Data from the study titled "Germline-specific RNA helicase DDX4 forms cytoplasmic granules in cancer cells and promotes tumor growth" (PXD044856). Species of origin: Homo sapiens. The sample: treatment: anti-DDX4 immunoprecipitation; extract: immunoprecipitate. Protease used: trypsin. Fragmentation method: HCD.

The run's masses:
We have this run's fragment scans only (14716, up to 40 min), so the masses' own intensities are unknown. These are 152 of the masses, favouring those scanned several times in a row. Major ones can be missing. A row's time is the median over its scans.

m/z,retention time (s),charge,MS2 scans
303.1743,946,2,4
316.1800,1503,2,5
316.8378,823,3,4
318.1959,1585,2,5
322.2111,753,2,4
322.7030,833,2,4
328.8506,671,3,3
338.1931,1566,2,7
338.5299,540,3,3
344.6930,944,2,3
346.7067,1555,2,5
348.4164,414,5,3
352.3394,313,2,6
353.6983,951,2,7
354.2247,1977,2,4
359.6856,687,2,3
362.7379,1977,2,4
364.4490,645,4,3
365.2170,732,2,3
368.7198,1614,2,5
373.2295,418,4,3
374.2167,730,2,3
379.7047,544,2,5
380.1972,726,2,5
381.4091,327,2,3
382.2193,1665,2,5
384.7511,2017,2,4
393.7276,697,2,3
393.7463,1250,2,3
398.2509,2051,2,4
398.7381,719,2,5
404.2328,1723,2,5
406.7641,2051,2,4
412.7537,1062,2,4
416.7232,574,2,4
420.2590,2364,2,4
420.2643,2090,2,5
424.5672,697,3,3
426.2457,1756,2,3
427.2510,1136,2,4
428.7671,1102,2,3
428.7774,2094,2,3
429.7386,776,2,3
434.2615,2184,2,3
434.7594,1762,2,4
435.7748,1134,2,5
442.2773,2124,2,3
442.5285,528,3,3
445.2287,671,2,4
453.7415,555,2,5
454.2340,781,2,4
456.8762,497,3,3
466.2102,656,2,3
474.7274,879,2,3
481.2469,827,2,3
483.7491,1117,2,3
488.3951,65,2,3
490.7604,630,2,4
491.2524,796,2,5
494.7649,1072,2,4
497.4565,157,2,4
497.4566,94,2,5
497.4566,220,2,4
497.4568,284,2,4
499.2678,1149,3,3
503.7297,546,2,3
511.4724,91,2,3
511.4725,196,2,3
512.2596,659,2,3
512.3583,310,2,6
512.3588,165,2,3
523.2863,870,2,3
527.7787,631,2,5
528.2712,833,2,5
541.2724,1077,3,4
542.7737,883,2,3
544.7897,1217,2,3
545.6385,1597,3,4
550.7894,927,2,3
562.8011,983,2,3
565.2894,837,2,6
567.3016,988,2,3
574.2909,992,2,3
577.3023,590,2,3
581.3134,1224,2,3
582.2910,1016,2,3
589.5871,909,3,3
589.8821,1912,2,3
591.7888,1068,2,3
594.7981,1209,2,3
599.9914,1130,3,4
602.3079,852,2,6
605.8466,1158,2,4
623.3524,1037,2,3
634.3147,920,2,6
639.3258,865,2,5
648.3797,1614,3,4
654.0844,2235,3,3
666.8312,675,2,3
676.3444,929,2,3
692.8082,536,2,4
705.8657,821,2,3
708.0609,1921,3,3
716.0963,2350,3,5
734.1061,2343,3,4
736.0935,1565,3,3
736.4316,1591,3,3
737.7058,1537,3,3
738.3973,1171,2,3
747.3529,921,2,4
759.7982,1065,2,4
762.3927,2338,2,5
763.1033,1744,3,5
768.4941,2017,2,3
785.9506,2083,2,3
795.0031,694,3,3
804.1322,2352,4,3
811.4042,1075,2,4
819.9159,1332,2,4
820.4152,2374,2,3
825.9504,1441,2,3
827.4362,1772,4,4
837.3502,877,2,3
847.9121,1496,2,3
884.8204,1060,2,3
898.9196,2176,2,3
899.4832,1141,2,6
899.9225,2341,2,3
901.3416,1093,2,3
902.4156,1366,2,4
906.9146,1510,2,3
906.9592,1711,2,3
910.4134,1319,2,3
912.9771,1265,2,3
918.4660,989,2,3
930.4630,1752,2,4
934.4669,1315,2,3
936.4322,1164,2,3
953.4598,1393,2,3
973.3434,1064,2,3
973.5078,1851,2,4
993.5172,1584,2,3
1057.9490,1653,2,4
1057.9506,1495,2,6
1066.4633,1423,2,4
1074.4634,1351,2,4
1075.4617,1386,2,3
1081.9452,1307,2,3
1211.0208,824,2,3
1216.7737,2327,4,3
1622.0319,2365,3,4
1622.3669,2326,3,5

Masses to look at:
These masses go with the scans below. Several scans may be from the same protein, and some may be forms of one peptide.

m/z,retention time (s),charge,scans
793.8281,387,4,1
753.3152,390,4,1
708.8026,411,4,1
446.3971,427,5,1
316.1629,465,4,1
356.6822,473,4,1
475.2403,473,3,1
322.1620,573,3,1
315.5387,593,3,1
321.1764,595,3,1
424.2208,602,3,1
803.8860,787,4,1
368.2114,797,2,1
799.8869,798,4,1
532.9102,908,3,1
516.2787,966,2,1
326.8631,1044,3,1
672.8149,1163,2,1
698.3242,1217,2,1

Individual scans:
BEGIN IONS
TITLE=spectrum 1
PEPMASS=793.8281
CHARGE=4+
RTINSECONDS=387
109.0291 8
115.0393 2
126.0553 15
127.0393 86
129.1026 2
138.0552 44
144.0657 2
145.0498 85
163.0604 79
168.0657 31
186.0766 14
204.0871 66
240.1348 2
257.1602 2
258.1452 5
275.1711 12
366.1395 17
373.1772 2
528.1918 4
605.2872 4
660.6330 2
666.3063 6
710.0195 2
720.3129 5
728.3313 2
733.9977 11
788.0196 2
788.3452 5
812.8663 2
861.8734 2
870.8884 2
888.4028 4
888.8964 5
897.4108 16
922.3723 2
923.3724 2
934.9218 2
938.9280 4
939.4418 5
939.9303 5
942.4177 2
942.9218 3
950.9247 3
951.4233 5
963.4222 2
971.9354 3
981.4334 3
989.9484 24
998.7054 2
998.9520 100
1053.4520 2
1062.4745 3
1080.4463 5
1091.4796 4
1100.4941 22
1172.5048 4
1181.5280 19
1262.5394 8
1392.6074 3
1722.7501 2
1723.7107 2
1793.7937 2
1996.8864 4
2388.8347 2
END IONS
Putative peptide: EKDVN[+1378.4757]KSASDDQSDQK 90%
From: Prolyl 4-hydroxylase subunit alpha-1 (P4HA1, P13674)
Peak labels: y(1)-H2O (129.1026), oxonium HexNAc fragment (138.0552), oxonium HexNAc fragment (144.0657), oxonium HexNAc-2H2O (168.0657), oxonium HexNAc-H2O (186.0766), oxonium HexNAc (204.0871), b(2)-H2O (240.1348), y(2)-H2O (257.1602), b(2) (258.1452), y(2) (275.1711), oxonium HexHexNAc (366.1395), b(3) (373.1772), oxonium Hex2HexNAc (528.1918), y(5) (605.2872), Y1^3+ (666.3063), y(6) (720.3129), Y2^3+ (733.9977), Y3^3+ (788.0196), Y0^2+ (897.4108), y(8) (922.3723), y(8) isotope (923.3724), Y1^2+ (998.9520), y(10) (1080.4463), Y2^2+ (1100.4941), b(11)-NH3 (1172.5048), Y3^2+ (1181.5280), Y4^2+ (1262.5394), Y0 (1793.7937), Y1 (1996.8864)

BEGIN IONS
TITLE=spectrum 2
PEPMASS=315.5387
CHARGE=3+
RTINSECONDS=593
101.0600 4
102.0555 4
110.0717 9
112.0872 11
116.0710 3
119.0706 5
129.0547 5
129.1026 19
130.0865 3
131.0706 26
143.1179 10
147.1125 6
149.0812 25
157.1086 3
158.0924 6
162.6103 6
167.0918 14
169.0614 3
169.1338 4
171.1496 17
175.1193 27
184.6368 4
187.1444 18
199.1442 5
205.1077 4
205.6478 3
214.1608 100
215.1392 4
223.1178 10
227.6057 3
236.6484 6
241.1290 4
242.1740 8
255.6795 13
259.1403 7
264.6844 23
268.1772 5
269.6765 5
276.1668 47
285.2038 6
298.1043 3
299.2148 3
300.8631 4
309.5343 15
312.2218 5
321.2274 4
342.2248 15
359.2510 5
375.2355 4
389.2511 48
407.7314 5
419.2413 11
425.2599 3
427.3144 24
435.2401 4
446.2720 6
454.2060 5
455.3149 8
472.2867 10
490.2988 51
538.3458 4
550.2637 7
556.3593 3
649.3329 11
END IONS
Putative peptide: RKGITLTR 99%
From: C2 domain-containing protein 2 (C2CD2, Q9Y426)
Peak labels: imm(R-NH3) (112.0872), y(1)-H2O (157.1086), y(1)-NH3 (158.0924), b(3)-H2O^2+ (162.6103), y(1) (175.1193), y(4)-H2O^2+ (236.6484), y(2)-NH3 (259.1403), b(2)-NH3 (268.1772), b(5)-H2O^2+ (269.6765), y(2) (276.1668), b(2) (285.2038), p-H2O^3+ (309.5343), b(3) (342.2248), y(3) (389.2511), y(4)-H2O (472.2867), y(4) (490.2988), b(5)-H2O (538.3458), b(5) (556.3593)

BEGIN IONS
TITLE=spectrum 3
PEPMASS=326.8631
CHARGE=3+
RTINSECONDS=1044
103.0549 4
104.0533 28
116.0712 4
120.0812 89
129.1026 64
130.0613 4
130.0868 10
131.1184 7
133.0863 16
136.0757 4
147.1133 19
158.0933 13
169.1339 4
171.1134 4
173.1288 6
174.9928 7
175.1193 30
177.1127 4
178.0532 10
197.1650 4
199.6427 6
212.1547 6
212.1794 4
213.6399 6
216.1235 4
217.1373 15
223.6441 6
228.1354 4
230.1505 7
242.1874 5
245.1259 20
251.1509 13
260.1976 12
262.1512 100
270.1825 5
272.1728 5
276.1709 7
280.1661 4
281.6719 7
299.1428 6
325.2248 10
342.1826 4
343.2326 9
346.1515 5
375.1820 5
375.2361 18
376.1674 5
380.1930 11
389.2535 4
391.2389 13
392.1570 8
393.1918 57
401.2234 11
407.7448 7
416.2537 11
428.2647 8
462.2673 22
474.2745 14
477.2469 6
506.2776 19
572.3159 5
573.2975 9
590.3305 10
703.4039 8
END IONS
Putative peptide: FKLQSLSR 99%
From: Leucine zipper protein 1 (LUZP1, Q86V48)
Peak labels: imm(F) (120.0812), y(1)-NH3 (158.0933), y(1) (175.1193), int(KL) (242.1874), y(2)-NH3 (245.1259), y(2) (262.1512), b(2) (276.1709), y(3) (375.2361), b(3) (389.2535), y(7)-NH3^2+ (407.7448), y(7)^2+ (416.2537), y(4) (462.2673), y(5)-H2O (572.3159), y(5)-NH3 (573.2975), y(5) (590.3305), y(6) (703.4039)
Probably co-isolated: TKLMLMSR (3+, m/z 327.19): b(2) (230.1505), b(3) (343.2326), y(3) (393.1918), b(4) (474.2745), y(4) (506.2776)

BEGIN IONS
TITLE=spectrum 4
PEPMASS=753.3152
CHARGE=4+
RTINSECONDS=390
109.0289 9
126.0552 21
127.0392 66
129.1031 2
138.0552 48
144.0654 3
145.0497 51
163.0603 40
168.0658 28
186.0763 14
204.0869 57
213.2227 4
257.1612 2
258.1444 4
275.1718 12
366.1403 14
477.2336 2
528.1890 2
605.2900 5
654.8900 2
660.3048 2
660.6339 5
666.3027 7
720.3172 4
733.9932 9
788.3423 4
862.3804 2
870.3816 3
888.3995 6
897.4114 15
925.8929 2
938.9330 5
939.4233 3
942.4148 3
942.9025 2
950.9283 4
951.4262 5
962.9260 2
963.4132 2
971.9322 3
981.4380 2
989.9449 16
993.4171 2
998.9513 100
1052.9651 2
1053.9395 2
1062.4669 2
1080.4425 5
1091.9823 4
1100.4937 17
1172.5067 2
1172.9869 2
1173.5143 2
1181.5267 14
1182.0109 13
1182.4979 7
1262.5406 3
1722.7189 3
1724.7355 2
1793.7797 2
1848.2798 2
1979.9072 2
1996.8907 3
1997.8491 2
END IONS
Putative peptide: EKDVN[+1216.4229]KSASDDQSDQK 90%
From: Prolyl 4-hydroxylase subunit alpha-1 (P4HA1, P13674)
Peak labels: y(1)-H2O (129.1031), oxonium HexNAc fragment (138.0552), oxonium HexNAc fragment (144.0654), oxonium HexNAc-2H2O (168.0658), oxonium HexNAc-H2O (186.0763), oxonium HexNAc (204.0869), y(2)-H2O (257.1612), b(2) (258.1444), y(2) (275.1718), oxonium HexHexNAc (366.1403), y(4) (477.2336), oxonium Hex2HexNAc (528.1890), y(5) (605.2900), Y1^3+ (666.3027), y(6) (720.3172), Y2^3+ (733.9932), Y0^2+ (897.4114), y(9) (993.4171), Y1^2+ (998.9513), y(10) (1080.4425), Y2^2+ (1100.4937), b(11)-NH3 (1172.5067), b(11)-NH3 isotope (1173.5143), Y3^2+ (1181.5267), Y4^2+ (1262.5406), Y1 (1996.8907)

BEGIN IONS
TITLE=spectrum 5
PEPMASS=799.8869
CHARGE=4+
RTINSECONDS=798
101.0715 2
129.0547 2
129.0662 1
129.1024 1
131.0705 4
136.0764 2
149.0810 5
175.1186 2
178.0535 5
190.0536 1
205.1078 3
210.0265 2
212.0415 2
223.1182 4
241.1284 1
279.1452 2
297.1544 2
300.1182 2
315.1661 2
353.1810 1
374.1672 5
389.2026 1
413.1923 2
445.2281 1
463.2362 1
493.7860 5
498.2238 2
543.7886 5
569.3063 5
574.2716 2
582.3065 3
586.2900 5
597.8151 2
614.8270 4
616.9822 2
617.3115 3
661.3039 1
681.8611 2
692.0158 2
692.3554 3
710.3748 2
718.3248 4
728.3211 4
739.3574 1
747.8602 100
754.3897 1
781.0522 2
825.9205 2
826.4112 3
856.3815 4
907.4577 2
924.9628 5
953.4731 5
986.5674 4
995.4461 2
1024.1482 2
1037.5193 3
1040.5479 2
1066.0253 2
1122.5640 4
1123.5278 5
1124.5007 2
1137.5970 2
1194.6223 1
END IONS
Putative peptide: GAP[+15.9949]GEKGEGGPP[+15.9949]GVAGP[+15.9949]P[+15.9949]GGSGPAGPP[+15.9949]GPQGVKGER 30%
From: Collagen alpha-1(III) chain (COL3A1, P02461), if the peptide is right
Peak labels: a(2) (101.0715), b(2) (129.0662), y(1) (175.1186), y(11)^2+ (569.3063), y(12)^2+ (597.8151), y(14)^2+ (681.8611), y(23)^3+ (692.0158), y(23)^3+ isotope (692.3554), y(15)^2+ (710.3748), y(26)^3+ (781.0522), b(10) (856.3815), y(23)^2+ (1037.5193), y(10) (1040.5479), y(24)^2+ (1066.0253), y(25)^2+ (1122.5640), y(11) (1137.5970), y(12) (1194.6223)

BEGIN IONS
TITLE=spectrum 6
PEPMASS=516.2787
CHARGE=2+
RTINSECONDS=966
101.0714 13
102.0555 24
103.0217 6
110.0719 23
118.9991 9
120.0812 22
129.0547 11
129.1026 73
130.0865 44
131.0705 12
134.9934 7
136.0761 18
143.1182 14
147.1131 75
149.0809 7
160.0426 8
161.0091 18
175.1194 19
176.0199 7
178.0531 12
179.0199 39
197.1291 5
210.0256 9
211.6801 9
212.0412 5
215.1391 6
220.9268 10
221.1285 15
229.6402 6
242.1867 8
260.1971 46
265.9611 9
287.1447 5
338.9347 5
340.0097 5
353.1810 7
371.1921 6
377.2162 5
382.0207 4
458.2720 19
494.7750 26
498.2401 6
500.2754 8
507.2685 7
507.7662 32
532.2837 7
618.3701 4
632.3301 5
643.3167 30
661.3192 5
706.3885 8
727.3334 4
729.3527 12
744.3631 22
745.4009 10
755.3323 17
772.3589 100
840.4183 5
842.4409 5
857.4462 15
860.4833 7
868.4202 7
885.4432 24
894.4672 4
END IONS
Putative peptide: [+43.0058]-SRLDQELK 85%
From: Small ribosomal subunit protein uS4 (RPS9, P46781)
Peak labels: imm(Q) (101.0714), imm(E) (102.0555), y(1)-H2O (129.1026), y(1)-NH3 (130.0865), y(1) (147.1131), y(2)-H2O (242.1867), y(2) (260.1971), b(2) (287.1447), int(QEL-H2O) (353.1810), int(QEL) (371.1921), y(4)-NH3 (500.2754), p-H2O^2+ (507.2685), p-NH3^2+ (507.7662), y(5) (632.3301), b(5) (643.3167), a(6) (744.3631), b(6)-NH3 (755.3323), b(6) (772.3589), a(7) (857.4462), b(7)-NH3 (868.4202), b(7) (885.4432)

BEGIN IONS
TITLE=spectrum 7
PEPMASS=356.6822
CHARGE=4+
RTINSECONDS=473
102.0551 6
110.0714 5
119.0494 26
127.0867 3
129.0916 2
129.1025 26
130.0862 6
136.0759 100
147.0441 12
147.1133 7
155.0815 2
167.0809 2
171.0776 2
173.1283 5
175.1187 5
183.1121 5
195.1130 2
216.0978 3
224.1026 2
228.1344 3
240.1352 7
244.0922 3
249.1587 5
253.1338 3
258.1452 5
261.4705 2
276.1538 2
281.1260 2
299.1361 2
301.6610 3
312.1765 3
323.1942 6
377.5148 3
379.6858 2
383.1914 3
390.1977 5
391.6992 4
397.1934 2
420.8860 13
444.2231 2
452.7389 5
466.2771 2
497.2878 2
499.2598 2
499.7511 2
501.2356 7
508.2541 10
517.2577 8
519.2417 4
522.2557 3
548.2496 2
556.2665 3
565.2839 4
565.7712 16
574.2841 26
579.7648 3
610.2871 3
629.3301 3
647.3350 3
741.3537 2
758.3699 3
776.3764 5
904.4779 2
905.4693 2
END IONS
Putative peptide: YLNEKEKENEK 99%
From: Leucine zipper protein 1 (LUZP1, Q86V48)
Peak labels: imm(E) (102.0551), y(1)-H2O (129.1025), y(1)-NH3 (130.0862), imm(Y) (136.0759), y(1) (147.1133), int(NE-CO) (216.0978), int(LN) (228.1344), int(NE) (244.0922), a(2) (249.1587), y(2)-H2O (258.1452), y(2) (276.1538), y(6)-H2O^2+ (379.6858), y(9)^3+ (383.1914), y(3) (390.1977), y(10)^3+ (420.8860), y(7)-NH3^2+ (444.2231), y(7)^2+ (452.7389), y(4)-H2O (501.2356), y(8)-H2O^2+ (508.2541), y(8)^2+ (517.2577), y(4) (519.2417), y(9)-H2O^2+ (565.2839), b(9)-H2O^2+ (565.7712), y(9)^2+ (574.2841), y(5)-H2O (629.3301), y(5) (647.3350), y(6)-H2O (758.3699), y(6) (776.3764), y(7) (904.4779), b(7) (905.4693)

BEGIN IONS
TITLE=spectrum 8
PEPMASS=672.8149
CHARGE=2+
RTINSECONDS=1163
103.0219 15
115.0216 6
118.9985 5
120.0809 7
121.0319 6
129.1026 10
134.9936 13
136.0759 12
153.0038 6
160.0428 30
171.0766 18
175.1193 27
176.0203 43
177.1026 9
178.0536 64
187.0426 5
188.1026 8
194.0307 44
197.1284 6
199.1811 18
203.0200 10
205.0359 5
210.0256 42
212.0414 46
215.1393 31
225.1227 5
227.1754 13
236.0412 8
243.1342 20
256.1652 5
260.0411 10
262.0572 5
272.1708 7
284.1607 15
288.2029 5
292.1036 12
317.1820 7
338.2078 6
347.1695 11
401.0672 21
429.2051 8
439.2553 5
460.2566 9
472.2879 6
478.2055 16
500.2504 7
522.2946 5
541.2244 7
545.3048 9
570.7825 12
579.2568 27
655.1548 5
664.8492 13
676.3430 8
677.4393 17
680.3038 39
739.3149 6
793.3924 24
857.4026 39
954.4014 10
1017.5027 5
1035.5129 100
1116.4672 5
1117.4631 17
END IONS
Putative peptide: none found

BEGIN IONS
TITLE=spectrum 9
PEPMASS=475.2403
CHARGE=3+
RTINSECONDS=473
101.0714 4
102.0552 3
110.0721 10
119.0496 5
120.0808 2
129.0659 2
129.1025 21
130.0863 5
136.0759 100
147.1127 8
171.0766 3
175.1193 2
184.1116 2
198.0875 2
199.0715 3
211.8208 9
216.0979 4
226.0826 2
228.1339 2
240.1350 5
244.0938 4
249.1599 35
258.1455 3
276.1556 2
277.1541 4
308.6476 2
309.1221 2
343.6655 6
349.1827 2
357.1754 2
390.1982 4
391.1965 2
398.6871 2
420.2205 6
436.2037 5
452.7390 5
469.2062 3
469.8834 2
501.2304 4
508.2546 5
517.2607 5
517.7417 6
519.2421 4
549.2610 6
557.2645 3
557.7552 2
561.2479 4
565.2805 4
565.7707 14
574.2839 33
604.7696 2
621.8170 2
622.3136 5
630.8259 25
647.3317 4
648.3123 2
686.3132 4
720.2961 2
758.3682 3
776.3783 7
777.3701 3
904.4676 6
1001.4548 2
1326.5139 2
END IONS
The same neutral mass as scan 7, at another charge and at about the same time. Recurring here: that scan's y(3), y(4), y(5), y(6), y(7), y(7)^2+, y(8)^2+ and y(9)^2+.
Putative peptide: YLNEKEKENEK 99%
From: Leucine zipper protein 1 (LUZP1, Q86V48)
Peak labels: imm(E) (102.0552), y(1)-H2O (129.1025), y(1)-NH3 (130.0863), imm(Y) (136.0759), y(1) (147.1127), int(NE-CO) (216.0979), int(NE-H2O) (226.0826), int(LN) (228.1339), int(NE) (244.0938), a(2) (249.1599), y(2)-H2O (258.1455), y(2) (276.1556), b(2) (277.1541), int(LNE) (357.1754), y(3) (390.1982), b(3) (391.1965), y(7)^2+ (452.7390), y(4)-H2O (501.2304), y(8)-H2O^2+ (508.2546), y(8)^2+ (517.2607), y(4) (519.2421), y(9)-H2O^2+ (565.2805), b(9)-H2O^2+ (565.7707), y(9)^2+ (574.2839), y(10)-H2O^2+ (621.8170), y(10)-NH3^2+ (622.3136), y(10)^2+ (630.8259), y(5) (647.3317), y(6)-H2O (758.3682), y(6) (776.3783), b(6) (777.3701), y(7) (904.4676)

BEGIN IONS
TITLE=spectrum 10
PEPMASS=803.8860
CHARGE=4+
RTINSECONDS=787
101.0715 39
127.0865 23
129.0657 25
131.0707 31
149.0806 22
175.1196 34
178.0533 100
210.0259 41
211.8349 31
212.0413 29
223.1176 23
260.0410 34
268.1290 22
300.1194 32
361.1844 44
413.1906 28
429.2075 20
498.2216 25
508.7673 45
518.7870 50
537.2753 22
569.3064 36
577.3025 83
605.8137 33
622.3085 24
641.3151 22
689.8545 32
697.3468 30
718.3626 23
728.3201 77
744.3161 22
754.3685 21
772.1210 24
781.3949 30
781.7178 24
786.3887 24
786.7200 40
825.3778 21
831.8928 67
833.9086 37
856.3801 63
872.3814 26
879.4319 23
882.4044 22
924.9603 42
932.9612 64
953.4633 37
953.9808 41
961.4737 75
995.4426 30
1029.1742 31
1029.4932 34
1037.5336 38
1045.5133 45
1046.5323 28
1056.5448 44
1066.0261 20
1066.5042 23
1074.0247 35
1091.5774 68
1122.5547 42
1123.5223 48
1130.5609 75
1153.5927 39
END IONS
Putative peptide: GAP[+15.9949]GEKGEGGP[+15.9949]P[+15.9949]GVAGPP[+15.9949]GGSGPAGPP[+15.9949]GP[+15.9949]QGVKGER 20%; or GAP[+15.9949]GEKGEGGPP[+15.9949]GVAGP[+15.9949]P[+15.9949]GGSGPAGPP[+15.9949]GP[+15.9949]QGVKGER 10%
The fragments leave the site open.
From: Collagen alpha-1(III) chain (COL3A1, P02461), if the peptide is right
Peak labels for the leading candidate: a(2) (101.0715), b(2) (129.0657), y(1) (175.1196), int(GPP[+15.9949]) (268.1290), int(P[+15.9949]GE) (300.1194), y(3) (361.1844), y(11)^2+ (577.3025), y(12)^2+ (605.8137), y(14)^2+ (689.8545), y(15)^2+ (718.3626), y(17)-H2O^2+ (781.3949), y(26)^3+ (786.3887), y(26)^3+ isotope (786.7200), b(10) (856.3801), y(23)^2+ (1037.5336), y(10) (1056.5448), y(24)^2+ (1066.0261), y(25)^2+ (1122.5547), y(11) (1153.5927)

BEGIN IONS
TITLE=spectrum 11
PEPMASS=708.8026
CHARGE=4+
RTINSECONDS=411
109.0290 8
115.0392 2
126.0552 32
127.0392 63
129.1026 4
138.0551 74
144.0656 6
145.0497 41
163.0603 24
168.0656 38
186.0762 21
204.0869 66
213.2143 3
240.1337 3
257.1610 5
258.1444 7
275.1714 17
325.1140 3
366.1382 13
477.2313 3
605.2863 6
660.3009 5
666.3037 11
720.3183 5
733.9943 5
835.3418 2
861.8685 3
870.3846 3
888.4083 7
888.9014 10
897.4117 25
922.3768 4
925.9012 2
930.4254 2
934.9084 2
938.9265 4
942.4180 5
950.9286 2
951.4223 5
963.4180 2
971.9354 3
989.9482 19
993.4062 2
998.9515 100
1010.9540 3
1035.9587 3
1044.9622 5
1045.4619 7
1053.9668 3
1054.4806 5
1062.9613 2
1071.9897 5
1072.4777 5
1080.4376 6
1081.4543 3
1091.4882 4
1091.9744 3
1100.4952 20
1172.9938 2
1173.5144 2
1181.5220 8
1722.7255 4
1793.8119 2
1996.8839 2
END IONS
Putative peptide: EKDVN[+1038.3751]KSASDDQSDQK 90%
From: Prolyl 4-hydroxylase subunit alpha-1 (P4HA1, P13674)
Peak labels: y(1)-H2O (129.1026), oxonium HexNAc fragment (138.0551), oxonium HexNAc fragment (144.0656), oxonium HexNAc-2H2O (168.0656), oxonium HexNAc-H2O (186.0762), oxonium HexNAc (204.0869), b(2)-H2O (240.1337), y(2)-H2O (257.1610), b(2) (258.1444), y(2) (275.1714), oxonium HexHexNAc (366.1382), y(4) (477.2313), y(5) (605.2863), Y1^3+ (666.3037), y(6) (720.3183), Y2^3+ (733.9943), y(7) (835.3418), Y0^2+ (897.4117), y(8) (922.3768), y(9) (993.4062), Y1^2+ (998.9515), Y1+Fuc^2+ (1071.9897), y(10) (1080.4376), Y2^2+ (1100.4952), Y2+Fuc^2+ (1173.5144), Y3^2+ (1181.5220), Y0 (1793.8119), Y1 (1996.8839)

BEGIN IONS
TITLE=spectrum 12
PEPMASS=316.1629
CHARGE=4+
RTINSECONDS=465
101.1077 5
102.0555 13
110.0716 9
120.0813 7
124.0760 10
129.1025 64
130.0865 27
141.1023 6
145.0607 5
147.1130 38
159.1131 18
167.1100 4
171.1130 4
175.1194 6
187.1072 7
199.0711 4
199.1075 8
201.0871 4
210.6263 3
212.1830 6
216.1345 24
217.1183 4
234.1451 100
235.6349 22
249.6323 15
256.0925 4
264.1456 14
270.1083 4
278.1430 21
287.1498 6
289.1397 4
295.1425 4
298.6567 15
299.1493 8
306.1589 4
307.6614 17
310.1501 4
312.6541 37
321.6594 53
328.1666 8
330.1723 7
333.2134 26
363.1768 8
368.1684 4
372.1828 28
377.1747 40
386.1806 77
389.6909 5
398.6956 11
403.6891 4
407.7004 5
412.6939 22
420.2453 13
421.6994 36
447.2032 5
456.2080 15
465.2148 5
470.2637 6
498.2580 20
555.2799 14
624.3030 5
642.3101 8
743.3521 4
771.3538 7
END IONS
Putative peptide: FRGHGSEASVSK 99%
From: Leucine zipper protein 1 (LUZP1, Q86V48)
Peak labels: imm(K) (101.1077), imm(E) (102.0555), imm(H) (110.0716), imm(F) (120.0813), y(1)-H2O (129.1025), y(1)-NH3 (130.0865), int(GS) (145.0607), y(1) (147.1130), int(SV-CO) (159.1131), y(3)^2+ (167.1100), int(SV) (187.1072), int(EA) (201.0871), y(4)^2+ (210.6263), y(2)-H2O (216.1345), y(2)-NH3 (217.1183), y(2) (234.1451), b(4)^2+ (249.6323), b(5)^2+ (278.1430), b(2)-NH3 (287.1498), b(6)-H2O^2+ (312.6541), b(6)^2+ (321.6594), y(3) (333.2134), b(7)-H2O^2+ (377.1747), b(7)^2+ (386.1806), b(8)-H2O^2+ (412.6939), y(4) (420.2453), b(8)^2+ (421.6994), b(9)-H2O^2+ (456.2080), b(9)^2+ (465.2148), a(4) (470.2637), b(4) (498.2580), b(5) (555.2799), b(6)-H2O (624.3030), b(6) (642.3101), b(7) (771.3538)

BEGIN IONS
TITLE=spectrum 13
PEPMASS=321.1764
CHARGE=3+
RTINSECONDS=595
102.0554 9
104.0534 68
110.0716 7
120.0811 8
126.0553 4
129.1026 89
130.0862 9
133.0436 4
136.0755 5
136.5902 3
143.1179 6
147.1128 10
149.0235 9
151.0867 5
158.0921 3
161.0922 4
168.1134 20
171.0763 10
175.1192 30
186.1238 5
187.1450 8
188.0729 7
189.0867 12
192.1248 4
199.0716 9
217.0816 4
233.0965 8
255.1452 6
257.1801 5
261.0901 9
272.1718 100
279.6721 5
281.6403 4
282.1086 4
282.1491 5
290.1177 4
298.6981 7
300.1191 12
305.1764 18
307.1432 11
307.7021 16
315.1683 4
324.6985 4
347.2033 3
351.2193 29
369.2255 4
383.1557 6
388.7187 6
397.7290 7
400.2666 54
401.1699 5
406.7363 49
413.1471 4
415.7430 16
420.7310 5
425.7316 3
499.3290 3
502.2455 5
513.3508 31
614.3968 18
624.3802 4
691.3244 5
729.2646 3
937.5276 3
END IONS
Putative peptide: MESTIKPR 99%
From: MICOS complex subunit MIC25 (CHCHD6, Q9BRQ6)
Peak labels: imm(E) (102.0554), imm(M) (104.0534), y(2)^2+ (136.5902), y(1)-NH3 (158.0921), int(ST-CO) (161.0922), int(ST-H2O) (171.0763), y(1) (175.1192), int(ST) (189.0867), y(3)-NH3^2+ (192.1248), int(ES-H2O) (199.0716), int(ES) (217.0816), a(2) (233.0965), y(2)-NH3 (255.1452), y(4)^2+ (257.1801), b(2) (261.0901), y(2) (272.1718), y(5)-H2O^2+ (298.6981), y(5)^2+ (307.7021), y(6)^2+ (351.2193), y(3) (400.2666), y(7)-H2O^2+ (406.7363), y(7)^2+ (415.7430), y(4) (513.3508), y(5) (614.3968)

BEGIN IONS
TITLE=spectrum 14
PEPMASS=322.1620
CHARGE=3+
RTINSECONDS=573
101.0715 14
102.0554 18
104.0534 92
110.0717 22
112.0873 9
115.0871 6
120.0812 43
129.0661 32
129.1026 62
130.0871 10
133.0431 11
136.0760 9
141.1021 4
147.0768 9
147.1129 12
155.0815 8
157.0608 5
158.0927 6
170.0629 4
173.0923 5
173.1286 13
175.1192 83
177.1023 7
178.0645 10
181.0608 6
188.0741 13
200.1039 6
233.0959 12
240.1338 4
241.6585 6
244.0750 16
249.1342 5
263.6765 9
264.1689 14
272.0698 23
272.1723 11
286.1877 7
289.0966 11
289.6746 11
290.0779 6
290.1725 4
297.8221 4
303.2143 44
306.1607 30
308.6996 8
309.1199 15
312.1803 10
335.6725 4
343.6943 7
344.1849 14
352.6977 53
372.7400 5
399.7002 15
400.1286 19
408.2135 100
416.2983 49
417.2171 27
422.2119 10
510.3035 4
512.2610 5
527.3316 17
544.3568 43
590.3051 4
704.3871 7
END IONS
Putative peptide: MEC[+57.0215]QLKR 99%
From: Phosphatidate phosphatase LPIN1 (LPIN1, Q14693)
Peak labels: imm(Q) (101.0715), imm(E) (102.0554), imm(M) (104.0534), imm(R-NH3) (112.0873), imm(C(cam)) (133.0431), y(1)-NH3 (158.0927), y(1) (175.1192), a(2) (233.0959), y(4)-NH3^2+ (264.1689), y(2)-NH3 (286.1877), int(C[+57.0215]Q) (289.0966), y(2) (303.2143), y(5)-NH3^2+ (344.1849), y(5)^2+ (352.6977), y(6)-H2O^2+ (408.2135), y(3) (416.2983), y(6)^2+ (417.2171), y(4)-NH3 (527.3316), y(4) (544.3568), y(5) (704.3871)

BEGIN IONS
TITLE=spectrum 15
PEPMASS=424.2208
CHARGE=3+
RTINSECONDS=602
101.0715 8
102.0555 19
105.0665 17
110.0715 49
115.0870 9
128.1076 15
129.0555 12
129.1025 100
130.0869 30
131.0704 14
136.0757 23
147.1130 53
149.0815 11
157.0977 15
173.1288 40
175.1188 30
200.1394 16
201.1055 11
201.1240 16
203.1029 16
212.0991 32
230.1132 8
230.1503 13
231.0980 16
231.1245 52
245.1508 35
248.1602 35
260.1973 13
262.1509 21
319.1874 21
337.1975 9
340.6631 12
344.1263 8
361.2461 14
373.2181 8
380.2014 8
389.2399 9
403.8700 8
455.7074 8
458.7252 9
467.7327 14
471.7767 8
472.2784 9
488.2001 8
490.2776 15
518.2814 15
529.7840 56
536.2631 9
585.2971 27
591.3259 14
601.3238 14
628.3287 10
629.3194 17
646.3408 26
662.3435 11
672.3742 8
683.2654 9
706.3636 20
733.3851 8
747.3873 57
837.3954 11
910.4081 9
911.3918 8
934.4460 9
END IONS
Putative peptide: unknown

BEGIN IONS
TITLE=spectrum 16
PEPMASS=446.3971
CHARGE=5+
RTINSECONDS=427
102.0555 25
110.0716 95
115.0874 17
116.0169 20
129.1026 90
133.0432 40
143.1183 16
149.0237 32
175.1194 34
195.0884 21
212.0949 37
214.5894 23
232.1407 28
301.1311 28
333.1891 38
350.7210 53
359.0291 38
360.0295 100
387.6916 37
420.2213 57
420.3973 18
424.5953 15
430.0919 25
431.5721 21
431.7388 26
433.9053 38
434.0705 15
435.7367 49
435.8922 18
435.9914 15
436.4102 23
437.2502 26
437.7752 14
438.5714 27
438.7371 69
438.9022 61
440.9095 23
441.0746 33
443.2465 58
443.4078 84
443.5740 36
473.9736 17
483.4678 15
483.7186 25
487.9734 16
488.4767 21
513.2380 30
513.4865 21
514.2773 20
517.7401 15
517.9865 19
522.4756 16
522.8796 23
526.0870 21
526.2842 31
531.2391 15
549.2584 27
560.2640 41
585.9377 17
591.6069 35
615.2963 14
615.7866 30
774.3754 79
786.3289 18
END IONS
Putative peptide: C[+57.0215]TGHSAEHTQC[+57.0215]GKPQESTGR 90%
From: BRCA1-A complex subunit RAP80 (UIMC1, Q96RL1)
Peak labels: imm(E) (102.0555), imm(H) (110.0716), a(1) (133.0432), y(1) (175.1194), y(2) (232.1407), y(3) (333.1891), y(7)^2+ (387.6916), y(4) (420.2213), y(5) (549.2584), y(10)^2+ (560.2640), y(16)^3+ (591.6069), y(11)-NH3^2+ (615.7866), y(7) (774.3754)

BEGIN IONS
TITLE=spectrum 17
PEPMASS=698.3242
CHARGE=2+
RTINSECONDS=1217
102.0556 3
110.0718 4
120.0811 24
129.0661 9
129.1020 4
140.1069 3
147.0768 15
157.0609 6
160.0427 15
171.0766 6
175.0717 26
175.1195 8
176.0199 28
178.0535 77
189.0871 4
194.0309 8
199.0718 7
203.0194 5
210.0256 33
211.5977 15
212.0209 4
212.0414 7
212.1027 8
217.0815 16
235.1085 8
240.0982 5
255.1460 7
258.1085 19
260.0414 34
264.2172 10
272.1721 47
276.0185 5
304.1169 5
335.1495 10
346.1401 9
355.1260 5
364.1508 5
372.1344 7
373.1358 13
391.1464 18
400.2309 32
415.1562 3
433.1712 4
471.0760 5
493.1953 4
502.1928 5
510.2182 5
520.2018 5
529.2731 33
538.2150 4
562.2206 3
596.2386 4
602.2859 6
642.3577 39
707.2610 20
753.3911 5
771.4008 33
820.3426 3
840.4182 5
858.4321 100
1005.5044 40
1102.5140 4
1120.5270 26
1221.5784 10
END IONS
Putative peptide: SSTDFSELEQPR 99%
From: Leucine zipper protein 1 (LUZP1, Q86V48)
Peak labels: imm(E) (102.0556), imm(F) (120.0811), a(2) (147.0768), b(2)-H2O (157.0609), int(ST-H2O) (171.0766), b(2) (175.0717), y(1) (175.1195), int(ST) (189.0871), int(TD-H2O) (199.0718), int(TD) (217.0815), int(FS) (235.1085), y(2)-NH3 (255.1460), b(3)-H2O (258.1085), y(2) (272.1721), int(STD) (304.1169), int(TDF-H2O) (346.1401), int(TDF) (364.1508), b(4)-H2O (373.1358), b(4) (391.1464), y(3) (400.2309), a(5) (510.2182), b(5)-H2O (520.2018), y(4) (529.2731), b(5) (538.2150), y(10)-H2O^2+ (602.2859), y(5) (642.3577), y(6)-H2O (753.3911), y(6) (771.4008), y(7)-H2O (840.4182), y(7) (858.4321), y(8) (1005.5044), y(9)-H2O (1102.5140), y(9) (1120.5270), y(10) (1221.5784)

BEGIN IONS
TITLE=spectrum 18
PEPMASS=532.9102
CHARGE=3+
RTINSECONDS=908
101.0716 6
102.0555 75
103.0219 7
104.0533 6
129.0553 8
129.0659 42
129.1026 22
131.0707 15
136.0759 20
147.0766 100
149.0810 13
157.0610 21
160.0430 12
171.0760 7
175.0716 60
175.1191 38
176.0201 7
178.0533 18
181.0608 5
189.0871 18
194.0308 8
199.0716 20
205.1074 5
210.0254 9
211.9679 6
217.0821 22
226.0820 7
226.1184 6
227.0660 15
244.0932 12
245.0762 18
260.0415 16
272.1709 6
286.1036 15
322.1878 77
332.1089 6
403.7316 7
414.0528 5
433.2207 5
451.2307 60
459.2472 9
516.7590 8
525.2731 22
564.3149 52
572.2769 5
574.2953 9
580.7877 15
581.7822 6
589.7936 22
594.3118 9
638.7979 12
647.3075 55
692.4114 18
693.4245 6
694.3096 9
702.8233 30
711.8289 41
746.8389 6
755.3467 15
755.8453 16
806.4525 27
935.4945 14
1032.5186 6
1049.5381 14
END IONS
Putative peptide: SSEDENENKIEFR 99%
From: BTB/POZ domain-containing protein KCTD3 (KCTD3, Q9Y597)
Peak labels: imm(E) (102.0555), a(2) (147.0766), b(2)-H2O (157.0610), b(2) (175.0716), y(1) (175.1191), int(SE-CO) (189.0871), int(SE-H2O) (199.0716), int(SE) (217.0821), int(EN-H2O) (226.0820), y(3)^2+ (226.1184), int(ED-H2O) (227.0660), int(EN) (244.0932), int(ED) (245.0762), b(3)-H2O (286.1036), y(2) (322.1878), int(SED) (332.1089), y(6)^2+ (403.7316), y(3)-H2O (433.2207), y(3) (451.2307), y(7)-H2O^2+ (459.2472), y(8)-NH3^2+ (516.7590), y(8)^2+ (525.2731), y(4) (564.3149), y(9)-H2O^2+ (580.7877), y(9)^2+ (589.7936), y(10)-NH3^2+ (638.7979), y(10)^2+ (647.3075), y(5) (692.4114), y(11)-H2O^2+ (702.8233), y(11)^2+ (711.8289), y(12)-NH3^2+ (746.8389), y(12)^2+ (755.3467), y(12)^2+ isotope (755.8453), y(6) (806.4525), y(7) (935.4945), y(8)-NH3 (1032.5186), y(8) (1049.5381)

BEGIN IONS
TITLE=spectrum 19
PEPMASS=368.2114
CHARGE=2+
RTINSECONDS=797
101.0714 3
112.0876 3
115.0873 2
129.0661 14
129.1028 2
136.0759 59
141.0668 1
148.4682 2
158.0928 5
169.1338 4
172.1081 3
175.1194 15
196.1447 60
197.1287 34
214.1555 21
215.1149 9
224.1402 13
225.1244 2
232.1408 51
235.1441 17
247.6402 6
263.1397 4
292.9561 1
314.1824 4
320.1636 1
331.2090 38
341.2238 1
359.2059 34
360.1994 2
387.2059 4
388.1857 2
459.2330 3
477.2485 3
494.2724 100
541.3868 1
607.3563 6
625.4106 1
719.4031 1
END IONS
Putative peptide: no reliable match

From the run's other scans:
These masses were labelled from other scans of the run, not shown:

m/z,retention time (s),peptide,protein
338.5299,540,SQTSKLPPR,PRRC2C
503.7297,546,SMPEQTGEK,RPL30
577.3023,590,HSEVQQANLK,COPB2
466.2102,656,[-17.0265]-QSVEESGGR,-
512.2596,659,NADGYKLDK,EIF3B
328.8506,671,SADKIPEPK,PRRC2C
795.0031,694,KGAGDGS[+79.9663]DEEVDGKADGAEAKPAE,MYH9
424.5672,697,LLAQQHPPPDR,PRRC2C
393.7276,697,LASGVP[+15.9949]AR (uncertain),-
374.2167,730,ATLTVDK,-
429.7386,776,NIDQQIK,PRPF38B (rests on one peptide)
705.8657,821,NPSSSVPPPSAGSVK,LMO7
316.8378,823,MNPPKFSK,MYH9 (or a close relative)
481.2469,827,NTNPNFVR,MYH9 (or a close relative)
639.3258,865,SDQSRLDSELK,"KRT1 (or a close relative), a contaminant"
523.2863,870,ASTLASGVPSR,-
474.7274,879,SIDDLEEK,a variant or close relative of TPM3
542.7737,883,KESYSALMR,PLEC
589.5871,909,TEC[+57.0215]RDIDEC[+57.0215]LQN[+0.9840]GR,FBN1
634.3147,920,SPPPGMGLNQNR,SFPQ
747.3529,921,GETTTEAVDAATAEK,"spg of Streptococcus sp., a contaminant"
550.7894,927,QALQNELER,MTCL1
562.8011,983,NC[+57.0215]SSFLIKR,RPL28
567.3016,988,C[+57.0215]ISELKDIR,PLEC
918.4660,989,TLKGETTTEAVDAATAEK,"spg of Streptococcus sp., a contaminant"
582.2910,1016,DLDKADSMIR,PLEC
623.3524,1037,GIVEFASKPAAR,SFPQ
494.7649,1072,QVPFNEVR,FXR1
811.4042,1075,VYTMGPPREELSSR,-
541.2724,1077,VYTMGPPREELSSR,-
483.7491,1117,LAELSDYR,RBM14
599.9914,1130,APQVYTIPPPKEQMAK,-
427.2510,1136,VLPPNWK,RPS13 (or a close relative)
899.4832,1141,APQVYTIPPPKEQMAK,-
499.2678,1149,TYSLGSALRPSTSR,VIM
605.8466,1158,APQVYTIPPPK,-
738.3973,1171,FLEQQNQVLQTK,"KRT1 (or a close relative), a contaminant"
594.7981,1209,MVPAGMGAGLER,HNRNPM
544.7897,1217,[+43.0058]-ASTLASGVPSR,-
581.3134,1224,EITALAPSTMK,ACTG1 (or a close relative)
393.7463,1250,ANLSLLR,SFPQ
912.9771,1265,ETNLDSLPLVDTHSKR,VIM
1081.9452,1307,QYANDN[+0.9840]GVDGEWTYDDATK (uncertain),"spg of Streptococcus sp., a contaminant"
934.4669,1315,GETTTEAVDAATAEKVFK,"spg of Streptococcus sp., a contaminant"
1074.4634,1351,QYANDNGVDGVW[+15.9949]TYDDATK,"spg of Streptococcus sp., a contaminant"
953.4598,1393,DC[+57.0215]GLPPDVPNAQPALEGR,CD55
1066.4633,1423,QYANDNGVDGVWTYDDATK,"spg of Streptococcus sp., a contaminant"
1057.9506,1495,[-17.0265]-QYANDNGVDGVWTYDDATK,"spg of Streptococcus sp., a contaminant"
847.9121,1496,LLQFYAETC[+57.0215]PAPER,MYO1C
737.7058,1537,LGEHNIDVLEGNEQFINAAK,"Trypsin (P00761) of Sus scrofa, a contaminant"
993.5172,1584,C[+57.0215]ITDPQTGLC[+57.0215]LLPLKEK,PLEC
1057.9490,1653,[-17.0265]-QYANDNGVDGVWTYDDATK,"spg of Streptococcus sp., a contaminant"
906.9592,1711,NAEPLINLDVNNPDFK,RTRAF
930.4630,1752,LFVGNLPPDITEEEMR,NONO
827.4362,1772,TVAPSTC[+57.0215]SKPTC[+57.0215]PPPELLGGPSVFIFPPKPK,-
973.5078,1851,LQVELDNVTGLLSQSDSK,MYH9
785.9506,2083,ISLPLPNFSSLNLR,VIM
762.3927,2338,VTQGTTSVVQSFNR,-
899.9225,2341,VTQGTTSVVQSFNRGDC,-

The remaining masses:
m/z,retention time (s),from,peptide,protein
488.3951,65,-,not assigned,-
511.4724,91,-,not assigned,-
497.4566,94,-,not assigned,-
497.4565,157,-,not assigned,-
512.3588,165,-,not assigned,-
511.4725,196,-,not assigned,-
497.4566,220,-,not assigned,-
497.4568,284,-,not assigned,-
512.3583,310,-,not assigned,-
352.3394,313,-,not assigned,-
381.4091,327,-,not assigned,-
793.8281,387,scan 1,EKDVN[+1378.4757]KSASDDQSDQK,P4HA1
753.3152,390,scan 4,EKDVN[+1216.4229]KSASDDQSDQK,P4HA1
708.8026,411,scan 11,EKDVN[+1038.3751]KSASDDQSDQK,P4HA1
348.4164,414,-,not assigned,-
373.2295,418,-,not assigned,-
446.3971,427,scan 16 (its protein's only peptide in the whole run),C[+57.0215]TGHSAEHTQC[+57.0215]GKPQESTGR,UIMC1 (rests on one peptide)
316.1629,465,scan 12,FRGHGSEASVSK,LUZP1
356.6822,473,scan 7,YLNEKEKENEK,LUZP1
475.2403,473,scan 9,YLNEKEKENEK,LUZP1
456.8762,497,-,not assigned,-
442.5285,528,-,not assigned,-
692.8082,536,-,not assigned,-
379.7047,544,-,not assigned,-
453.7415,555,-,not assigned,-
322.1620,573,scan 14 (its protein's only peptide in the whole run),MEC[+57.0215]QLKR,LPIN1 (rests on one peptide)
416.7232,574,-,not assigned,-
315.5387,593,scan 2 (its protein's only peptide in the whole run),RKGITLTR,C2CD2 (rests on one peptide)
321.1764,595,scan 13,MESTIKPR,CHCHD6
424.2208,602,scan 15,not assigned,-
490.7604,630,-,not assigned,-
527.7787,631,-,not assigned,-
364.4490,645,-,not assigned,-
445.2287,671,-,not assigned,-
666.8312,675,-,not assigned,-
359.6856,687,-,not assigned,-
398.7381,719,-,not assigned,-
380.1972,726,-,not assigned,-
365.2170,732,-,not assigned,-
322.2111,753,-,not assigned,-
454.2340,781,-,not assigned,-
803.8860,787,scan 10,GAP[+15.9949]GEKGEGGP[+15.9949]P[+15.9949]GVAGPP[+15.9949]GGSGPAGPP[+15.9949]GP[+15.9949]QGVKGER (only a guess),"COL3A1, if the peptide is right"
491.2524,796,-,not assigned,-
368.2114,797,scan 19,not assigned,-
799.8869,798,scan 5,GAP[+15.9949]GEKGEGGPP[+15.9949]GVAGP[+15.9949]P[+15.9949]GGSGPAGPP[+15.9949]GPQGVKGER (only a guess),"COL3A1, if the peptide is right"
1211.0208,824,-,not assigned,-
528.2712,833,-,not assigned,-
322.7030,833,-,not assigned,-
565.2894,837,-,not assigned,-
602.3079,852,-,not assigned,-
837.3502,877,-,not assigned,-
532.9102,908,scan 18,SSEDENENKIEFR,KCTD3
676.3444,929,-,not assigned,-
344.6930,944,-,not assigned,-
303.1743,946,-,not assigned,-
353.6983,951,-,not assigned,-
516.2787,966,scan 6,[+43.0058]-SRLDQELK,RPS9
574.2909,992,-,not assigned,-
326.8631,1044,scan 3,FKLQSLSR,LUZP1
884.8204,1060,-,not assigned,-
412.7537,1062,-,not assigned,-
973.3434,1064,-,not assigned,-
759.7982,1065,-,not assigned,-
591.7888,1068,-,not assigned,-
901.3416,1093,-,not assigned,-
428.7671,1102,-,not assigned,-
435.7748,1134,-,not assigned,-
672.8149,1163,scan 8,not assigned,-
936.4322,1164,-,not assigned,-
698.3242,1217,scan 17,SSTDFSELEQPR,LUZP1
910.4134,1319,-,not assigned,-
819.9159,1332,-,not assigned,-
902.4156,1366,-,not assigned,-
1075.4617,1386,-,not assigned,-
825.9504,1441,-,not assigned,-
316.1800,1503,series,"likely an ethoxylated polymer, in a series 44.026 Da apart in neutral mass",-
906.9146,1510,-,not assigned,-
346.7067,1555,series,"likely an ethoxylated polymer, in a series 44.026 Da apart in neutral mass",-
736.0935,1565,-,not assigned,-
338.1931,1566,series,"likely an ethoxylated polymer, in a series 44.026 Da apart in neutral mass",-
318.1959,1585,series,"likely an ethoxylated polymer, in a series 44.026 Da apart in neutral mass",-
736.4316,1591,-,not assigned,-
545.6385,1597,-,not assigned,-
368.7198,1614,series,"likely an ethoxylated polymer, in a series 44.026 Da apart in neutral mass",-
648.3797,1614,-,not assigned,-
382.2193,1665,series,"likely an ethoxylated polymer, in a series 44.026 Da apart in neutral mass",-
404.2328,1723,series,"likely an ethoxylated polymer, in a series 44.026 Da apart in neutral mass",-
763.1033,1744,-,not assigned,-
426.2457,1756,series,"likely an ethoxylated polymer, in a series 44.026 Da apart in neutral mass",-
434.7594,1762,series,"likely an ethoxylated polymer, in a series 44.026 Da apart in neutral mass",-
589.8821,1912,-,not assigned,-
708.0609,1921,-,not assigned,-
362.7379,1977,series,"likely an ethoxylated polymer, in a series 44.026 Da apart in neutral mass",-
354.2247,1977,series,"likely an ethoxylated polymer, in a series 44.026 Da apart in neutral mass",-
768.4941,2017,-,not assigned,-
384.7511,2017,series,"likely an ethoxylated polymer, in a series 44.026 Da apart in neutral mass",-
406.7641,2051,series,"likely an ethoxylated polymer, in a series 44.026 Da apart in neutral mass",-
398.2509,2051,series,"likely an ethoxylated polymer, in a series 44.026 Da apart in neutral mass",-
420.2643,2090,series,"likely an ethoxylated polymer, in a series 44.026 Da apart in neutral mass",-
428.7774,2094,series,"likely an ethoxylated polymer, in a series 44.026 Da apart in neutral mass",-
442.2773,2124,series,"likely an ethoxylated polymer, in a series 44.026 Da apart in neutral mass",-
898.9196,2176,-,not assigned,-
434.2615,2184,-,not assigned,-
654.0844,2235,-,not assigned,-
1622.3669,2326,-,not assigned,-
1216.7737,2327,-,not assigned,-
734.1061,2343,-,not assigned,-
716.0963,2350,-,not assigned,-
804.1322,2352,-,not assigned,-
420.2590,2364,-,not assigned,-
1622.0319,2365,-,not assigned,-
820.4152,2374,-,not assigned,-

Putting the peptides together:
- Scans 3, 7, 9, 12 and 17: 4 peptides of Leucine zipper protein 1 (LUZP1, Q86V48). These scans cover residues 18-25, 199-209, 376-387 and 956-967 of its 1076 residues.